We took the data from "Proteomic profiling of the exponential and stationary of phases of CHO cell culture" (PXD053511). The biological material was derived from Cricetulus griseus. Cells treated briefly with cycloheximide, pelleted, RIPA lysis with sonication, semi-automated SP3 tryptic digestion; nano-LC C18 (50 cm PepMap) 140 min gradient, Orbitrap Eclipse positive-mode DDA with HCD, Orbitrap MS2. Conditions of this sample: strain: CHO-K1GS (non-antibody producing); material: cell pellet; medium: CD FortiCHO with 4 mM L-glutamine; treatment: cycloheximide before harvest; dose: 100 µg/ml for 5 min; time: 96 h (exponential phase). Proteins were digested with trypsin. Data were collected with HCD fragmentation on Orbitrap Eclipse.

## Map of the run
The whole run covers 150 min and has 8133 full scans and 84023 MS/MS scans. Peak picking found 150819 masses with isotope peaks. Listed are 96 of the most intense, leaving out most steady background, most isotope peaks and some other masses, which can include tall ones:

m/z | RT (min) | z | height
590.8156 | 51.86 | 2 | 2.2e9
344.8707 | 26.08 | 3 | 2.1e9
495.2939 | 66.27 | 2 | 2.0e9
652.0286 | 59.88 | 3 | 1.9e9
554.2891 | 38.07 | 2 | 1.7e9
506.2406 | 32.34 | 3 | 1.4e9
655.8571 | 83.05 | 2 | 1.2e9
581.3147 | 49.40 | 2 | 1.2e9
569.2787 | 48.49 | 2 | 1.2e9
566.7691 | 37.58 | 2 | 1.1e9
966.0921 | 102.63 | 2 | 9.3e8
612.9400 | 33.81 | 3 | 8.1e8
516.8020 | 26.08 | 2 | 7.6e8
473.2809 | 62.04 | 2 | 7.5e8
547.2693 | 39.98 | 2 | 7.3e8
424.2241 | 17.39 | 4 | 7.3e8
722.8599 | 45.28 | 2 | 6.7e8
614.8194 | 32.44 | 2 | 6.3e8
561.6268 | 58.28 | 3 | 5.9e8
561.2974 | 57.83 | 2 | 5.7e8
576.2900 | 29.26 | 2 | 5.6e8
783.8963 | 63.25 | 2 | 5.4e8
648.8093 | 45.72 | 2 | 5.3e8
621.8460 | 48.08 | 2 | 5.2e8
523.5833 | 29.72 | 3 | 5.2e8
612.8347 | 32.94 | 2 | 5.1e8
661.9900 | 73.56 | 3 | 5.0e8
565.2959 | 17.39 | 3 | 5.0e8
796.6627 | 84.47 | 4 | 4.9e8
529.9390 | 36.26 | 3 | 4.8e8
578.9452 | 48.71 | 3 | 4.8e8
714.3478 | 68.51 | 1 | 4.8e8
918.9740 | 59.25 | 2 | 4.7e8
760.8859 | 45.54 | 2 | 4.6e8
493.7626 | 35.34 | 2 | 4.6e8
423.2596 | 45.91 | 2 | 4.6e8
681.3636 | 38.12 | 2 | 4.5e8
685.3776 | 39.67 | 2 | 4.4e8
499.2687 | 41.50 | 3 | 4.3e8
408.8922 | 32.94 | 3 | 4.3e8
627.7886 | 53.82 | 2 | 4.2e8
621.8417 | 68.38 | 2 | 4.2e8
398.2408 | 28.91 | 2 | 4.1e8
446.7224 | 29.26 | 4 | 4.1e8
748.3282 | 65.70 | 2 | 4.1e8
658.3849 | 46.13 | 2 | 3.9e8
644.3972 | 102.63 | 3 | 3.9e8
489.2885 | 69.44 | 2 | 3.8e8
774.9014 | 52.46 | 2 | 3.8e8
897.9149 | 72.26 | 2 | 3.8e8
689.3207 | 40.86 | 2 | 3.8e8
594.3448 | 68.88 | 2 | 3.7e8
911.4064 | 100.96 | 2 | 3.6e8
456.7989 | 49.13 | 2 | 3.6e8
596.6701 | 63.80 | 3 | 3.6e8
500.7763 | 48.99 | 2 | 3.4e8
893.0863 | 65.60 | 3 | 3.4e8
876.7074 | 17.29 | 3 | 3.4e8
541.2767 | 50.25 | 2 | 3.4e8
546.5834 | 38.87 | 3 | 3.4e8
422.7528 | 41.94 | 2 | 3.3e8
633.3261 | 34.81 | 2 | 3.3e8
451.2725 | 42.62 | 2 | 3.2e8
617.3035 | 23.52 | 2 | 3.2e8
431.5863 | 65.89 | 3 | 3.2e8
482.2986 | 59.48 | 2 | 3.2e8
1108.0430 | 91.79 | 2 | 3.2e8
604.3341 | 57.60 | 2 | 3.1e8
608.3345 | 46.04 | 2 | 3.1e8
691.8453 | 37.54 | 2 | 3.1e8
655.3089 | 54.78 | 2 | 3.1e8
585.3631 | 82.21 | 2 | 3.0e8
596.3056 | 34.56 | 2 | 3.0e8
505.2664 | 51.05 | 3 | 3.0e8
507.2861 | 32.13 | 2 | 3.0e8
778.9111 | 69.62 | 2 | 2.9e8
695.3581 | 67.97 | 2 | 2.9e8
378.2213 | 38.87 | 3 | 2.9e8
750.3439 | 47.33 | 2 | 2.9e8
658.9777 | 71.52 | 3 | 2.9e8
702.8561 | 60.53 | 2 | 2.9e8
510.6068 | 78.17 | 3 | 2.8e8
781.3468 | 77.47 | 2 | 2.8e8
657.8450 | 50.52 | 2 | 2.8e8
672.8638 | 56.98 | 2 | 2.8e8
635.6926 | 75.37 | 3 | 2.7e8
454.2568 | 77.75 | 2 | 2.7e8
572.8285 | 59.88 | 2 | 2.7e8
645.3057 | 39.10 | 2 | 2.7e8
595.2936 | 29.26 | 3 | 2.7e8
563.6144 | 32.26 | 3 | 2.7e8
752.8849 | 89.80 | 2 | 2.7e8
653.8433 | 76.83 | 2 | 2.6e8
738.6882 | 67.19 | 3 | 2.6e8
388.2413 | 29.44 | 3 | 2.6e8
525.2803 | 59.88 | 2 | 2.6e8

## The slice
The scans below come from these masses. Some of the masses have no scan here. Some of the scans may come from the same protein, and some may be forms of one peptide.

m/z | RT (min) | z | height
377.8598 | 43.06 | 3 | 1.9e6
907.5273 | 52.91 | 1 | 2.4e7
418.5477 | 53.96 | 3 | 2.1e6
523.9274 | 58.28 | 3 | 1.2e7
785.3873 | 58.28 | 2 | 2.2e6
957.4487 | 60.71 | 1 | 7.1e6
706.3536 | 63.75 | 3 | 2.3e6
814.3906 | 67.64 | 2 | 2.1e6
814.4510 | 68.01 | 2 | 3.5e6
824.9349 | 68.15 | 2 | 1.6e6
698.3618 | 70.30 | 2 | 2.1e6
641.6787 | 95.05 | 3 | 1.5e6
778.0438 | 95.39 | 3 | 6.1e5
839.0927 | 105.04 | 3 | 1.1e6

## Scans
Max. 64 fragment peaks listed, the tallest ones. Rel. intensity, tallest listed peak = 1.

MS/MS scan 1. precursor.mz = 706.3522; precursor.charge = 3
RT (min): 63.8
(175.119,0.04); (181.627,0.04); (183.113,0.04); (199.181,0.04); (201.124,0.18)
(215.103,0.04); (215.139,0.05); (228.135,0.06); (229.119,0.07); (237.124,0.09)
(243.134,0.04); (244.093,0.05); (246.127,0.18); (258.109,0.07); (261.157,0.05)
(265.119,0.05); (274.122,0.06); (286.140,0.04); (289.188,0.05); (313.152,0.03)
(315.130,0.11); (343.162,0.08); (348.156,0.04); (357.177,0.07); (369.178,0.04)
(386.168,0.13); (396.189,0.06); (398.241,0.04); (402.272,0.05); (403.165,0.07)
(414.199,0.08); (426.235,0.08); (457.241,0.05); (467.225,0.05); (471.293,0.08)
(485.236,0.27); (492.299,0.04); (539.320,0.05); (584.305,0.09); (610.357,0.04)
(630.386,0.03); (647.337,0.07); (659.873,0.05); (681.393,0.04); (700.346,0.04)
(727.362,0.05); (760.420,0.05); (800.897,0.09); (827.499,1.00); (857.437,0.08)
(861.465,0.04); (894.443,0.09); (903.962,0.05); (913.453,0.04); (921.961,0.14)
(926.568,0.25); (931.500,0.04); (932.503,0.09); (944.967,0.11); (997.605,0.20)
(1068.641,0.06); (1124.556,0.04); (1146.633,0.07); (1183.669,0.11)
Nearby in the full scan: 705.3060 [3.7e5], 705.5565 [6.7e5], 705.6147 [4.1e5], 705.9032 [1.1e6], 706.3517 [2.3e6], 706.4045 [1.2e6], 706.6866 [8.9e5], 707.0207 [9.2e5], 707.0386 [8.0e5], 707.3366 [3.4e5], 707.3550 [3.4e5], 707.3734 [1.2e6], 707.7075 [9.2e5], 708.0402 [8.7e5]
Fragment matches: 261.157 [y(2) +NK], 647.337 [y(6)], 760.420 [y(7) +L], 894.443 [y(16)^2], 944.967 [y(17)^2 +T], 229.119 [b(2) +DL], 369.178 [b(4)-18], 201.124 [a(2)], 700.346 [precursor-18^3]
Interpretation: DLTGNLENKENELSEGLNK (fairly high)
From: TBC1 domain family member 31 (LOC103158824, A0A9J7K1R5)
Likely interfering peptide: GAVDAAVPTNIIAAK, charge 2, m/z 705.90; its peaks: 228.135 [b(3)], 289.188 [y(3)], 343.162 [b(4)], 402.272 [y(4)], 414.199 [b(5)], 485.236 [b(6)], 584.305 [b(7)], 827.499 [y(8)], 926.568 [y(9)], 997.605 [y(10)], 1068.641 [y(11)], 1183.669 [y(12)]

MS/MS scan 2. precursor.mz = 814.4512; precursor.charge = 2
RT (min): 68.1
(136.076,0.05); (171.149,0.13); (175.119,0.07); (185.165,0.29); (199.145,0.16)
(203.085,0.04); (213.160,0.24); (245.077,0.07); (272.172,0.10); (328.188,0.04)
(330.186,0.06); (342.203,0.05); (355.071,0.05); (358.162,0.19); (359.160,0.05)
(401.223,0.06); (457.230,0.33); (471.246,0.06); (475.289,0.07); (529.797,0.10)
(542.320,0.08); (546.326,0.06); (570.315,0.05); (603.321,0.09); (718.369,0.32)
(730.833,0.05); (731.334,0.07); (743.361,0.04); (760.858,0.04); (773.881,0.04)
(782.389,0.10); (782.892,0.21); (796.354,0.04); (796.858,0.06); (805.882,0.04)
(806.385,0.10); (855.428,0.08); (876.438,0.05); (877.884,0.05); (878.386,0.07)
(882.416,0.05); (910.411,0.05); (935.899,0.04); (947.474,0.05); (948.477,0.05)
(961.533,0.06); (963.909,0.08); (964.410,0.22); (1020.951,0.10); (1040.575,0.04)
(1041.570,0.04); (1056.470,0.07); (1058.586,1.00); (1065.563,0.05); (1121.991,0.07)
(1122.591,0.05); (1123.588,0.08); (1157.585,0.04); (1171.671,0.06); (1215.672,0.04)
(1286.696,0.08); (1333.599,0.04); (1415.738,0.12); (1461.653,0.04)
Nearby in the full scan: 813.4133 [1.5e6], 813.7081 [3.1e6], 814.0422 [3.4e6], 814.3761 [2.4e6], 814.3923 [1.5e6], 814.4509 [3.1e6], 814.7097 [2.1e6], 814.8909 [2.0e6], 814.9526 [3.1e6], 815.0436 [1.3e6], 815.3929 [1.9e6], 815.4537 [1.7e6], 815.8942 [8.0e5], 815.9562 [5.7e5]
Fragment matches: 475.289 [y(5)], 546.326 [y(6) +A], 961.533 [y(10)], 1058.586 [y(11) +P], 529.797 [y(11)^2], 1171.671 [y(12) +L], 1286.696 [y(13) +D], 1415.738 [y(14) +E], 213.160 [b(2) +VI], 342.203 [b(3) +E], 457.230 [b(4) +D], 570.315 [b(5) +L], 1040.575 [y(11)-18], 185.165 [a(2)], 542.320 [a(5)], 245.077 [int ED], 358.162 [int IED], 471.246 [int IEDL], 1041.570 [y(11)-18 M+1]
Interpretation: VIEDLPSNTLASGALK (fairly high)
From: TBC1 domain family member 31 (LOC103158824, A0A9J7K1R5)
Likely interfering peptide: VVMALGDYMGASC(+57.02)HAC(+57.02)IGGTNVR, charge 3, m/z 813.71; its peaks: 175.119 [y(1)], 199.145 [b(2)], 330.186 [b(3)], 401.223 [b(4)], 603.321 [y(6)], 876.438 [y(8)], 947.474 [y(9)]

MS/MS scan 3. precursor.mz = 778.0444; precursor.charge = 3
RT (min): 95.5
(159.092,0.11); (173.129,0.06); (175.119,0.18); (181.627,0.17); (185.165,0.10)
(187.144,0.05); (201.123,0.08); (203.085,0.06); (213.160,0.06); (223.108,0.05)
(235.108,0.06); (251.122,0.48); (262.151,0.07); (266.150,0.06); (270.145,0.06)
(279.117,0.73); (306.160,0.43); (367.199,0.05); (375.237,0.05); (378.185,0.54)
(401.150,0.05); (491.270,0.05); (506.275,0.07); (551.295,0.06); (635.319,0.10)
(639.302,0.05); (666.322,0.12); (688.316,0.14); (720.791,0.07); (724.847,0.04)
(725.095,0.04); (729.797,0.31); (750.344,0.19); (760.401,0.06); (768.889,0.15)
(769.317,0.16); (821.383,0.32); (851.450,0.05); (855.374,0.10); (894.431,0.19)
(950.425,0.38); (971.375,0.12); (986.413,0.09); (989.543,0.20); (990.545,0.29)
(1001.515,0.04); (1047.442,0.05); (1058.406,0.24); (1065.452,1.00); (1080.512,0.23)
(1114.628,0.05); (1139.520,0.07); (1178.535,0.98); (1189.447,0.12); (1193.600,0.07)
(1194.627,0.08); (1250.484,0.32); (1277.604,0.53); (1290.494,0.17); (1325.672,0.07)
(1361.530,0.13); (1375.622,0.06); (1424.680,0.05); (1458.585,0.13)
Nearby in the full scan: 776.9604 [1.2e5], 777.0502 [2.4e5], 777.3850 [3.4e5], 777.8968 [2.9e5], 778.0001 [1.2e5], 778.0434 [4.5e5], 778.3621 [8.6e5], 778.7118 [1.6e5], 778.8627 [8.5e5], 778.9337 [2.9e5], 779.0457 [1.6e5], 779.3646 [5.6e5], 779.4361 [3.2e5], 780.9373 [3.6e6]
Fragment matches: 175.119 [y(1) +R], 551.295 [y(4) +TFQ], 666.322 [y(5) +D], 894.431 [y(7) +DL], 1080.512 [y(8) +W], 1193.600 [y(9) +L], 235.108 [b(2) +YA], 1139.520 [b(11)], 159.092 [imm. W]
Interpretation: YAITTSSDTAQLWDLDTFQR (fairly high)
From: TBC1 domain family member 31 (LOC103158824, A0A9J7K1R5)
Likely interfering peptide: MFVLDEADEMLSR, charge 2, m/z 778.36; its peaks: 262.151 [y(2)], 279.117 [b(2)], 375.237 [y(3)], 378.185 [b(3)], 491.270 [b(4)], 506.275 [y(4)], 635.319 [y(5)], 750.344 [y(6)], 821.383 [y(7)], 950.425 [y(8)], 1065.452 [y(9)], 1178.535 [y(10)], 1277.604 [y(11)], 1424.680 [y(12)]

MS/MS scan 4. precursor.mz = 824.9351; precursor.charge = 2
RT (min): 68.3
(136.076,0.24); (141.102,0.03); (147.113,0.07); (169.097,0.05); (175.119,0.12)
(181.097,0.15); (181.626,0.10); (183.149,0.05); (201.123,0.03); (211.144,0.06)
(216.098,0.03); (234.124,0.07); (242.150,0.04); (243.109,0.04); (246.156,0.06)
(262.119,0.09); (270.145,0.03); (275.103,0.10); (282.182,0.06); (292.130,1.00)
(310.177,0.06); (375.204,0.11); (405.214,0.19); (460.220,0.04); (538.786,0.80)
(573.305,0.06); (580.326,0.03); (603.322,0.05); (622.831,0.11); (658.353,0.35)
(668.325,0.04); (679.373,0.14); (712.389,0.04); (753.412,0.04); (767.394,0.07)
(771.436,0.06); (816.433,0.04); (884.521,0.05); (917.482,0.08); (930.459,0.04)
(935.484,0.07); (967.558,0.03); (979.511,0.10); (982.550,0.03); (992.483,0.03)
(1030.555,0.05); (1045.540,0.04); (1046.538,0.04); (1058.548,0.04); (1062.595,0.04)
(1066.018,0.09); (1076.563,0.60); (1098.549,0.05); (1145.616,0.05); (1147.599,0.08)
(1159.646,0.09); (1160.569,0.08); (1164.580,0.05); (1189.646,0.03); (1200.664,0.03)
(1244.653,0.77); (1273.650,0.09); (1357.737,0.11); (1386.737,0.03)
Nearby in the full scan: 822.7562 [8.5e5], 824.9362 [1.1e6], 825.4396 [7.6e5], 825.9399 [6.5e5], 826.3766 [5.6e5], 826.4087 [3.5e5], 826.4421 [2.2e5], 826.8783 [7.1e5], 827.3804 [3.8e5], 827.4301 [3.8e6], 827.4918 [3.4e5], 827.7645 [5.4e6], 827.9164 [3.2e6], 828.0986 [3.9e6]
Fragment matches: 147.113 [y(1) +K], 310.177 [y(2) +Y], 753.412 [y(7)], 979.511 [y(9) +PE], 1076.563 [y(10) +P], 538.786 [y(10)^2], 1147.599 [y(11) +A], 1244.653 [y(12) +P], 622.831 [y(12)^2], 1357.737 [y(13) +L], 679.373 [y(13)^2], 292.130 [b(2) +YQ], 405.214 [b(3) +L], 573.305 [b(5) +PA], 1058.548 [y(10)-18], 275.103 [b(2)-17], 141.102 [int PA-28], 169.097 [int PA], 183.149 [int LP-28], 201.123 [int SI], 211.144 [int LP], 242.150 [int QL], 282.182 [int LPA], 136.076 [imm. Y]
Interpretation: YQLPAPPEGSSIVYK (high)
From: TBC1 domain family member 31 (LOC103158824, A0A9J7K1R5)

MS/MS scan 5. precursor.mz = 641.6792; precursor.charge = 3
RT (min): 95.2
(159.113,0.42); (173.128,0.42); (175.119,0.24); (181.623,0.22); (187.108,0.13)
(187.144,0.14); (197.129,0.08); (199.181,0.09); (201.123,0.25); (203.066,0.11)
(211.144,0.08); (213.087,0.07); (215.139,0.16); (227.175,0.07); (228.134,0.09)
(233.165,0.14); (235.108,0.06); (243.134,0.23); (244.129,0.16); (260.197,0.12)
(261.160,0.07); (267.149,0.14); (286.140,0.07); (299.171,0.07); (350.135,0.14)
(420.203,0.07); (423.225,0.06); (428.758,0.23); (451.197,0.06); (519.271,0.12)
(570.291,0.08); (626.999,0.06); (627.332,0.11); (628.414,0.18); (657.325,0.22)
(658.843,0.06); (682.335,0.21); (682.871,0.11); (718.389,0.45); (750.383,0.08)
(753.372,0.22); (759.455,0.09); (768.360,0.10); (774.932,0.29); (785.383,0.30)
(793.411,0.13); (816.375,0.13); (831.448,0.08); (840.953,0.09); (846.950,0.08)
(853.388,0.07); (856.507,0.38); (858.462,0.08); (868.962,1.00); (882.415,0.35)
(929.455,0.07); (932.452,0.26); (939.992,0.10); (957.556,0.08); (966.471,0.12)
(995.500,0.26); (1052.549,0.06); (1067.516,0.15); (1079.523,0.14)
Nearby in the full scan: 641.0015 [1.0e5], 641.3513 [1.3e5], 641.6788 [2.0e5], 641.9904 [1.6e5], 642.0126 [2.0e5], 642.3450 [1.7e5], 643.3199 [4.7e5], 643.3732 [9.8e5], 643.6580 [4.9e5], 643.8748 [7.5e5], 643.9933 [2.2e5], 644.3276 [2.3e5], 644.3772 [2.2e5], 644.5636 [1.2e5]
Fragment matches: 175.119 [y(1) +R], 628.414 [y(5)], 957.556 [y(8) +LSE], 244.129 [b(2) +DK], 966.471 [b(8)], 1079.523 [b(9) +L], 831.448 [y(14)-18^2], 753.372 [b(13)-17^2]
Interpretation: DKLDHLEDLSENILLR (very low)
From: Uncharacterized protein (I79_004832, G3H3I5), if the peptide is right
Likely interfering peptide: LSEEASQALIEAYVNMR, charge 3, m/z 641.99; its peaks: 201.123 [b(2)], 420.203 [y(3)], 519.271 [y(4)], 682.335 [y(5)], 816.375 [b(8)], 882.415 [y(7)], 929.455 [b(9)], 995.500 [y(8)]

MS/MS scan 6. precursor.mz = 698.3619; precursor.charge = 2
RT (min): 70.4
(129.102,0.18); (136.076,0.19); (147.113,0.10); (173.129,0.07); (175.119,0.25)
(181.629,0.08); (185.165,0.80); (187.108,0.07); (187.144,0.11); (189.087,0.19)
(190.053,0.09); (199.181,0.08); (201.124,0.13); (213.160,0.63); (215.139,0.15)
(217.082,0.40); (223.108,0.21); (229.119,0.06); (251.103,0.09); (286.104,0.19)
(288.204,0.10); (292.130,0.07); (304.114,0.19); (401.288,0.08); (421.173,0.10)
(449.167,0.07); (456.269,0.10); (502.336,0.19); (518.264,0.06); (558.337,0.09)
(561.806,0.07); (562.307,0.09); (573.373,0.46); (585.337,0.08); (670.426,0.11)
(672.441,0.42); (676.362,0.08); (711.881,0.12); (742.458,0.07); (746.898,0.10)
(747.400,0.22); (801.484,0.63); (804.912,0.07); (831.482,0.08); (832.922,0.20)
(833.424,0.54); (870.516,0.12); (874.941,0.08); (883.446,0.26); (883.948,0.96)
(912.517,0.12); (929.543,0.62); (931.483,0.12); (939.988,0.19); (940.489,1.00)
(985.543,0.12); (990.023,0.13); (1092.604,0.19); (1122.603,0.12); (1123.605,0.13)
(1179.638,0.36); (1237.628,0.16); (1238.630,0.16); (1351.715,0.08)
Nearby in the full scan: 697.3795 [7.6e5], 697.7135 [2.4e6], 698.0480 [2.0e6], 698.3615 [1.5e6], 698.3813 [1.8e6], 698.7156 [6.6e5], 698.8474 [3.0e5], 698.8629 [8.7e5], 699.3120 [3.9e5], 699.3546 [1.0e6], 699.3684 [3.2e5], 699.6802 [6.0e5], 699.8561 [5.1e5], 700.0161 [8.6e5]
Fragment matches: 175.119 [y(1) +R], 288.204 [y(2) +L], 401.288 [y(3) +L], 502.336 [y(4) +T], 573.373 [y(5) +A], 672.441 [y(6) +V], 801.484 [y(7) +E], 929.543 [y(8) +Q], 1092.604 [y(9) +Y], 1179.638 [y(10) +S], 217.082 [b(2) +SE], 304.114 [b(3) +S], 912.517 [y(8)-17], 456.269 [y(8)-18^2], 286.104 [b(3)-18], 449.167 [b(4)-18], 189.087 [a(2)], 421.173 [int YQE], 136.076 [imm. Y]
Interpretation: SESYQEVATLLR (high)
From: TBC1 domain family member 31 (LOC103158824, A0A9J7K1R5)
Likely interfering peptide: IVITGDAALDHDQALAQAIR, charge 3, m/z 697.71; its peaks: 213.160 [b(2)], 558.337 [y(5)], 742.458 [y(7)], 870.516 [y(8)], 985.543 [y(9)], 1122.603 [y(10)], 1237.628 [y(11)]

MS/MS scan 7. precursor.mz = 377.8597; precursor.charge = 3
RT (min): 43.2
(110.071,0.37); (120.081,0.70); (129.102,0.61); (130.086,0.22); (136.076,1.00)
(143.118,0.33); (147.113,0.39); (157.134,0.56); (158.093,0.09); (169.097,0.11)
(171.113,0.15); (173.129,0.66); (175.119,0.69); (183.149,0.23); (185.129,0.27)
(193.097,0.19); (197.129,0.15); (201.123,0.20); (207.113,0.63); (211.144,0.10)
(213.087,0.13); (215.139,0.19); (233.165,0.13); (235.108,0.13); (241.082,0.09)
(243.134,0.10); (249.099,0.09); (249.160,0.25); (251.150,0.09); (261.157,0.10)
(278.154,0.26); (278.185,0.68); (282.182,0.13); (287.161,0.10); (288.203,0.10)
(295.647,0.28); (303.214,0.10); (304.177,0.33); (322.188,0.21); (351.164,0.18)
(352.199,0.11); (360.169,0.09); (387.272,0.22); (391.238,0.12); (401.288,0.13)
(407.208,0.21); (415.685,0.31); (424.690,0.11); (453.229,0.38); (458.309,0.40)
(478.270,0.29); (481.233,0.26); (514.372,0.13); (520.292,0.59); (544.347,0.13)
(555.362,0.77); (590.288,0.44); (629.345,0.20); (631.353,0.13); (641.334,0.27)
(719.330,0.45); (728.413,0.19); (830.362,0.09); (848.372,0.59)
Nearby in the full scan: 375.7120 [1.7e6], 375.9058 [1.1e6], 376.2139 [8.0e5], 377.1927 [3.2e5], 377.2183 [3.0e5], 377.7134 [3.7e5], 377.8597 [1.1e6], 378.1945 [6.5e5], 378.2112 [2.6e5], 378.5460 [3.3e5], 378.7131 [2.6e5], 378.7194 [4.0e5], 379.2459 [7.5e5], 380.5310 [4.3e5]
Fragment matches: 175.119 [y(1) +R], 322.188 [y(2) +F], 453.229 [y(3) +M], 590.288 [y(4) +H], 295.647 [y(4)^2], 719.330 [y(5) +E], 360.169 [y(5)^2], 848.372 [y(6) +E], 424.690 [y(6)^2], 481.233 [y(7)^2 +L], 171.113 [b(2) +VA], 158.093 [y(1)-17], 304.177 [y(2)-18], 351.164 [y(5)-18^2], 830.362 [y(6)-18], 415.685 [y(6)-18^2], 143.118 [a(2)], 110.071 [imm. H], 120.081 [imm. F]
Interpretation: VALEEHMFR (high)
From: TBC1 domain family member 31 (LOC103158824, A0A9J7K1R5)

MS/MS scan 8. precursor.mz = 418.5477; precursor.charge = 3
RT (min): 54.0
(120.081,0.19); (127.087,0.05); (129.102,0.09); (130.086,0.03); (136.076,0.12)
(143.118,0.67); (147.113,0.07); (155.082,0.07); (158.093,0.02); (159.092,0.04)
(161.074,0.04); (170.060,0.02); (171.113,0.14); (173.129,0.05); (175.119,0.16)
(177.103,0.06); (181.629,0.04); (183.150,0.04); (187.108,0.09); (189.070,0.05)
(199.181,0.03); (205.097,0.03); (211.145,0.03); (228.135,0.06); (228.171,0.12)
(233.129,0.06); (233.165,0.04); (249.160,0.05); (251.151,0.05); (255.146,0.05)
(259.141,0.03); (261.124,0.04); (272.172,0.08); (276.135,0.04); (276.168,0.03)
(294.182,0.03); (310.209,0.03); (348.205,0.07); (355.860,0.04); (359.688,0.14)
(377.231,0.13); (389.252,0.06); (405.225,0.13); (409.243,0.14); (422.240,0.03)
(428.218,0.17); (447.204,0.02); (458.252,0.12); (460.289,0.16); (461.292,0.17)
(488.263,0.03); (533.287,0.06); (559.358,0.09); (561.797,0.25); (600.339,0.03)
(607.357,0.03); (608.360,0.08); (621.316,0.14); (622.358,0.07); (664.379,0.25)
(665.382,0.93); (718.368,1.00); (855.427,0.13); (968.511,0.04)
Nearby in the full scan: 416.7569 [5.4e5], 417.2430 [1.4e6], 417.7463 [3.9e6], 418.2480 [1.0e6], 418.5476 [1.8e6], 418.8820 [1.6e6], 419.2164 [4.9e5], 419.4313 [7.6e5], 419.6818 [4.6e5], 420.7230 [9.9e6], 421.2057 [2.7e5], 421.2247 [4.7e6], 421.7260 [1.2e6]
Fragment matches: 175.119 [y(1) +R], 272.172 [y(2) +P], 458.252 [y(3) +W], 621.316 [y(4) +Y], 718.368 [y(5) +P], 359.688 [y(5)^2], 855.427 [y(6) +H], 428.218 [y(6)^2], 968.511 [y(7) +L], 533.287 [y(8)^2 +P], 355.860 [y(8)^3], 561.797 [y(9)^2 +G], 189.070 [b(2) +MG], 158.093 [y(1)-17], 255.146 [y(2)-17], 161.074 [a(2)], 348.205 [int PLH], 405.225 [int GPLH], 447.204 [int PYW], 136.076 [imm. Y], 159.092 [imm. W]
Interpretation: MGPLHPYWPR (high)
From: 3-beta-hydroxysteroid-Delta(8), Delta(7)-isomerase (Ebp, G3HNE2)

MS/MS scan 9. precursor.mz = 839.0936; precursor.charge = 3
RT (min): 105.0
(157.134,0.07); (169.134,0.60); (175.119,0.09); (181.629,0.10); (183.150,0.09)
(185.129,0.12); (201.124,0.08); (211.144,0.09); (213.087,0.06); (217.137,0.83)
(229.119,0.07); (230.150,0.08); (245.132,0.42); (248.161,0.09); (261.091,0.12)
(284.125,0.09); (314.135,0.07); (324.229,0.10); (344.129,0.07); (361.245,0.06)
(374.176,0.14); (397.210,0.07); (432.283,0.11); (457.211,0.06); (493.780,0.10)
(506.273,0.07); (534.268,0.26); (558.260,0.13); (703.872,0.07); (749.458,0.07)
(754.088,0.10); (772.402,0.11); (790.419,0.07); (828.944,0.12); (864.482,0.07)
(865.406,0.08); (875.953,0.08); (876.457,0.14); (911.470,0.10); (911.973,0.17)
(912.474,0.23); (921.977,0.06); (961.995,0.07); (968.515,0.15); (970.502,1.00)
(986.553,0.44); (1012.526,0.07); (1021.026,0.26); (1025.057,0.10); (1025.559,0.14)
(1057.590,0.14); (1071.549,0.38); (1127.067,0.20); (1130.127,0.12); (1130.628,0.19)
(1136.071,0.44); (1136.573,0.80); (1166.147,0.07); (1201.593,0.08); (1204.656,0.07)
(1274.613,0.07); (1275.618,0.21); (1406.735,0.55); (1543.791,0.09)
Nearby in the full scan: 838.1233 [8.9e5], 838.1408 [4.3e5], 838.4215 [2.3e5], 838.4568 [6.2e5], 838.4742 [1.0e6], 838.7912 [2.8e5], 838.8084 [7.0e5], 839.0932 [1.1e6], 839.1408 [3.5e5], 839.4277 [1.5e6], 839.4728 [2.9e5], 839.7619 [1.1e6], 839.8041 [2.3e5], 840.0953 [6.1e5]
Fragment matches: 248.161 [y(2) +TK], 361.245 [y(3) +L], 432.283 [y(4) +A], 749.458 [y(7) +AFV], 864.482 [y(8) +D], 1406.735 [y(13)], 703.872 [y(13)^2], 1543.791 [y(14) +H], 772.402 [y(14)^2], 828.944 [y(15)^2 +I], 921.977 [y(17)^2 +AD], 970.502 [y(18)^2 +P], 1021.026 [y(19)^2 +T], 1071.549 [y(20)^2 +T], 1136.071 [y(21)^2 +E], 1201.593 [y(22)^2 +M], 245.132 [b(2) +LM], 374.176 [b(3) +E], 230.150 [y(2)-18], 961.995 [y(18)-17^2], 1127.067 [y(21)-18^2], 457.211 [b(4)-18], 558.260 [b(5)-18], 1275.618 [b(12)-18], 217.137 [a(2)], 157.134 [int AL-28], 185.129 [int AL], 201.124 [int DI-28], 229.119 [int DI], 261.091 [int ME], 284.125 [int PAD], 397.210 [int PADI], 534.268 [int PADIH], 1136.573 [y(21)^2 M+1]
Interpretation: LMETTPADIHPSNMLDAFVALTK (high)
From: TBC1 domain family member 31 (LOC103158824, A0A9J7K1R5)

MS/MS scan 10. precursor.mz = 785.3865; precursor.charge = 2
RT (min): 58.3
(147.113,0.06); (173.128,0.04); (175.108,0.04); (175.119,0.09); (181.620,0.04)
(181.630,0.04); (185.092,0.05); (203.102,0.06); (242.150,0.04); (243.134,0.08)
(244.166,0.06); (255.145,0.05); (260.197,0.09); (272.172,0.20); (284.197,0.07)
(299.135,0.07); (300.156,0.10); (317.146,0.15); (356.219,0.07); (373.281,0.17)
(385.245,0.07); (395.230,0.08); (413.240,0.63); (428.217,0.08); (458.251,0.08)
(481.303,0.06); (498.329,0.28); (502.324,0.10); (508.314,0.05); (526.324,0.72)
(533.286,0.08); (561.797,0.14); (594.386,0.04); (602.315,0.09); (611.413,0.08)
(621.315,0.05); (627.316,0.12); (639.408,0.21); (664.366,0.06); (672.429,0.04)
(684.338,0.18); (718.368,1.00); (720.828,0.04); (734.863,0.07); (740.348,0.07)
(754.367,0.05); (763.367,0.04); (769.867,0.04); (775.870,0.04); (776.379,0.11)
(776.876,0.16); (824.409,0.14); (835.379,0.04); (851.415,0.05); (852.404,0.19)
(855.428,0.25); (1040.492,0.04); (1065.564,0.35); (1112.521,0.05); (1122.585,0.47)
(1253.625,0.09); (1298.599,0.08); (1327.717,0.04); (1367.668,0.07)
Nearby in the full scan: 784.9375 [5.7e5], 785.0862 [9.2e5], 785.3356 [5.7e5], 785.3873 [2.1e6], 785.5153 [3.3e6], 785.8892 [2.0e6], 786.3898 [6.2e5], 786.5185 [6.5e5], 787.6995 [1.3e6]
Against scan 8, the neutral mass is about 316.14 Da heavier. Recurring here: scan 8's y(2), y(3), y(4), y(5), y(6), y(6)^2, y(8)^2 and y(9)^2.
Fragment matches: 175.119 [y(1) +R], 272.172 [y(2) +P], 458.251 [y(3) +W], 621.315 [y(4) +Y], 718.368 [y(5) +P], 855.428 [y(6) +H], 428.217 [y(6)^2], 1065.564 [y(8) +PL], 533.286 [y(8)^2], 1122.585 [y(9) +G], 561.797 [y(9)^2], 1253.625 [y(10) +M], 627.316 [y(10)^2], 1367.668 [y(11) +N], 684.338 [y(11)^2], 734.863 [y(12)^2 +T], 203.102 [b(2) +TT], 317.146 [b(3) +N], 852.404 [b(8)], 1112.521 [b(10) +PY], 1298.599 [b(11) +W], 255.145 [y(2)-17], 185.092 [b(2)-18], 299.135 [b(3)-18], 835.379 [b(8)-17], 175.108 [a(2)], 824.409 [a(8)], 776.379 [precursor-18^2], 776.876 [precursor-17^2]
Interpretation: TTNMGPLHPYWPR (high)
From: 3-beta-hydroxysteroid-Delta(8), Delta(7)-isomerase (Ebp, G3HNE2)

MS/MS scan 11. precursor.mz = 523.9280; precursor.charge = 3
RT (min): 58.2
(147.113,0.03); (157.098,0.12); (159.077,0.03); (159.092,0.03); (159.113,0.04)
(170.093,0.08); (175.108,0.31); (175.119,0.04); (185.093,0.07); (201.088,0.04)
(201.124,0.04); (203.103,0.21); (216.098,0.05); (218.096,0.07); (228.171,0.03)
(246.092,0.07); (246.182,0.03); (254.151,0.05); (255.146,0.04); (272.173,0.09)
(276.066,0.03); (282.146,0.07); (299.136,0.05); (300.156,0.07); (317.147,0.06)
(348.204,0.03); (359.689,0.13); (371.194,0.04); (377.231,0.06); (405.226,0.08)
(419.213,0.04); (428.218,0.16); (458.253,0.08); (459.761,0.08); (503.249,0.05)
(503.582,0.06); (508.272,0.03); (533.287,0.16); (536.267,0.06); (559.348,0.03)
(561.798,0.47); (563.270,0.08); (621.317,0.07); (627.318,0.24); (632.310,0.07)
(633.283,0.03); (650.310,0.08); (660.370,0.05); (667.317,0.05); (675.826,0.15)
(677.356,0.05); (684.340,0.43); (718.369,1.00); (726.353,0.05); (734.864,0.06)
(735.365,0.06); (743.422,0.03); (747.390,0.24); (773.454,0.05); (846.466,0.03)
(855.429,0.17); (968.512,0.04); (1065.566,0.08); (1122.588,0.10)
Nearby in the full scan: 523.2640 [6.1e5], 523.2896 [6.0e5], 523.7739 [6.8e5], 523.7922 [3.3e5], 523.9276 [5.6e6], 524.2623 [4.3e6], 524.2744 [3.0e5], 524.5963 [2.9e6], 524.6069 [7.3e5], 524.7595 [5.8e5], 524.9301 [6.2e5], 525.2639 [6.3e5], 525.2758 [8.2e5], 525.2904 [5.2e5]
The same neutral mass as scan 10, at another charge and at about the same time. The peaks in common include that scan's y(6)^2, y(8), y(8)^2, y(9), y(9)^2, y(10)^2, y(11)^2 and y(12)^2.
Fragment matches: 175.119 [y(1) +R], 272.173 [y(2) +P], 458.253 [y(3) +W], 621.317 [y(4) +Y], 718.369 [y(5) +P], 359.689 [y(5)^2], 855.429 [y(6) +H], 428.218 [y(6)^2], 968.512 [y(7) +L], 1065.566 [y(8) +P], 533.287 [y(8)^2], 1122.588 [y(9) +G], 561.798 [y(9)^2], 627.318 [y(10)^2 +M], 684.340 [y(11)^2 +N], 734.864 [y(12)^2 +T], 203.103 [b(2) +TT], 317.147 [b(3) +N], 255.146 [y(2)-17], 675.826 [y(11)-17^2], 726.353 [y(12)-17^2], 185.093 [b(2)-18], 299.136 [b(3)-18], 175.108 [a(2)], 216.098 [int TN], 218.096 [int NM-28], 246.092 [int NM], 348.204 [int PLH], 405.226 [int GPLH], 159.092 [imm. W], 735.365 [y(12)^2 M+1]
Interpretation: TTNMGPLHPYWPR (high)
From: 3-beta-hydroxysteroid-Delta(8), Delta(7)-isomerase (Ebp, G3HNE2)

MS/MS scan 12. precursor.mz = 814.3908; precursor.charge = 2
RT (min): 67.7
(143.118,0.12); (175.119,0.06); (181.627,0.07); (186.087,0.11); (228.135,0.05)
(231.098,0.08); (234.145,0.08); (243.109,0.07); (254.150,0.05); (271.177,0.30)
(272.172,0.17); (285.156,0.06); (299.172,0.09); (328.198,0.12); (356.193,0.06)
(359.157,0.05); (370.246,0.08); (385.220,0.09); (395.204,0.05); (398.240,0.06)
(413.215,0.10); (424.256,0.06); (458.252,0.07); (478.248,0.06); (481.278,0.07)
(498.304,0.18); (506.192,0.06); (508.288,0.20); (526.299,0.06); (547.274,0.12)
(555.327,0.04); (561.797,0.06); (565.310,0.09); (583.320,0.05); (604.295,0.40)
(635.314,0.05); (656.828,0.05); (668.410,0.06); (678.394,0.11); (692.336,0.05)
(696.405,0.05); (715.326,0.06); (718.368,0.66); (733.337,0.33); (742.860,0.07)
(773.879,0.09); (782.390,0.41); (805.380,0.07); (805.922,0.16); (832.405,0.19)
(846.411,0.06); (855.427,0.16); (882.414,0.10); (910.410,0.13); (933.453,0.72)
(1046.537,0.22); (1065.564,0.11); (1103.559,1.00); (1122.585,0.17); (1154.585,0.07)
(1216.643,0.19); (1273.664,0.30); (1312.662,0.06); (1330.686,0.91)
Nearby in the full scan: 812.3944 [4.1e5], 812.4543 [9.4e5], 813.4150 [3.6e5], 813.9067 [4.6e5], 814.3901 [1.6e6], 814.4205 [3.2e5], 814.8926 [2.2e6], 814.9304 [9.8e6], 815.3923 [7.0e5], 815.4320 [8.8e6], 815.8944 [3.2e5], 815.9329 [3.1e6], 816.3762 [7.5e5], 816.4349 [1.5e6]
Compared with scan 11, the neutral mass is about 58.00 Da heavier. Shared peaks include scan 11's y(1), y(2), y(3), y(5), y(6), y(8), y(9) and y(9)^2.
Fragment matches: 175.119 [y(1) +R], 272.172 [y(2) +P], 458.252 [y(3) +W], 718.368 [y(5) +PY], 855.427 [y(6) +H], 1065.564 [y(8) +PL], 1122.585 [y(9) +G], 561.797 [y(9)^2], 635.314 [y(10)^2 +M(+15.99)], 692.336 [y(11)^2 +N], 742.860 [y(12)^2 +T], 359.157 [b(3) +(+42.01)-TTN], 506.192 [b(4) +M(+15.99)], 910.410 [b(8)], 846.411 [b(8)-64], 882.414 [a(8)], 782.390 [precursor-64^2], 805.380 [precursor-18^2]
Interpretation: (+42.01)-TTNM(+15.99)GPLHPYWPR (high)
From: 3-beta-hydroxysteroid-Delta(8), Delta(7)-isomerase (Ebp, G3HNE2)
Likely interfering peptide: GAGIGGLGITVEGPSESK, charge 2, m/z 814.93; its peaks: 186.087 [b(3)], 234.145 [y(2)], 299.172 [b(4)], 356.193 [b(5)], 413.215 [b(6)], 526.299 [b(7)], 547.274 [y(5)], 583.320 [b(8)], 604.295 [y(6)], 696.405 [b(9)], 733.337 [y(7)], 832.405 [y(8)], 933.453 [y(9)], 1046.537 [y(10)], 1103.559 [y(11)], 1216.643 [y(12)], 1273.664 [y(13)], 1330.686 [y(14)]

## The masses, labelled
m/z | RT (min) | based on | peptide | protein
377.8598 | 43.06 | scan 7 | VALEEHMFR | TBC1 domain family member 31 (A0A9J7K1R5)
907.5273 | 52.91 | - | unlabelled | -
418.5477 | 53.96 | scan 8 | MGPLHPYWPR | Ebp
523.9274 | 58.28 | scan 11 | TTNMGPLHPYWPR | Ebp
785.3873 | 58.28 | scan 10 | TTNMGPLHPYWPR | Ebp
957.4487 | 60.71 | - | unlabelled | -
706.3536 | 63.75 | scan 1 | DLTGNLENKENELSEGLNK | TBC1 domain family member 31 (A0A9J7K1R5)
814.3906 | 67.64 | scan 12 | (+42.01)-TTNM(+15.99)GPLHPYWPR | Ebp
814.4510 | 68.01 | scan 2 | VIEDLPSNTLASGALK | TBC1 domain family member 31 (A0A9J7K1R5)
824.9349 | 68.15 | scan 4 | YQLPAPPEGSSIVYK | TBC1 domain family member 31 (A0A9J7K1R5)
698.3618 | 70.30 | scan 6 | SESYQEVATLLR | TBC1 domain family member 31 (A0A9J7K1R5)
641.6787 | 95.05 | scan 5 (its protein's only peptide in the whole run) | DKLDHLEDLSENILLR (only a guess) | Uncharacterized protein (G3H3I5), if the peptide is right (rests on one peptide)
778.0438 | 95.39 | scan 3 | YAITTSSDTAQLWDLDTFQR | TBC1 domain family member 31 (A0A9J7K1R5)
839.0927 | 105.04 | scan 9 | LMETTPADIHPSNMLDAFVALTK | TBC1 domain family member 31 (A0A9J7K1R5)

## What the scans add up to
- Scans 1, 2, 3, 4, 6, 7 and 9: 7 peptides of TBC1 domain family member 31 (LOC103158824, A0A9J7K1R5). These scans cover residues 140-159, 204-218, 352-367, 394-412, 649-671, 857-865 and 914-925 of its 1068 residues.
- Scans 8, 10, 11 and 12: 2 peptides of 3-beta-hydroxysteroid-Delta(8), Delta(7)-isomerase (Ebp, G3HNE2). These scans cover residues 2-14 of its 230 residues.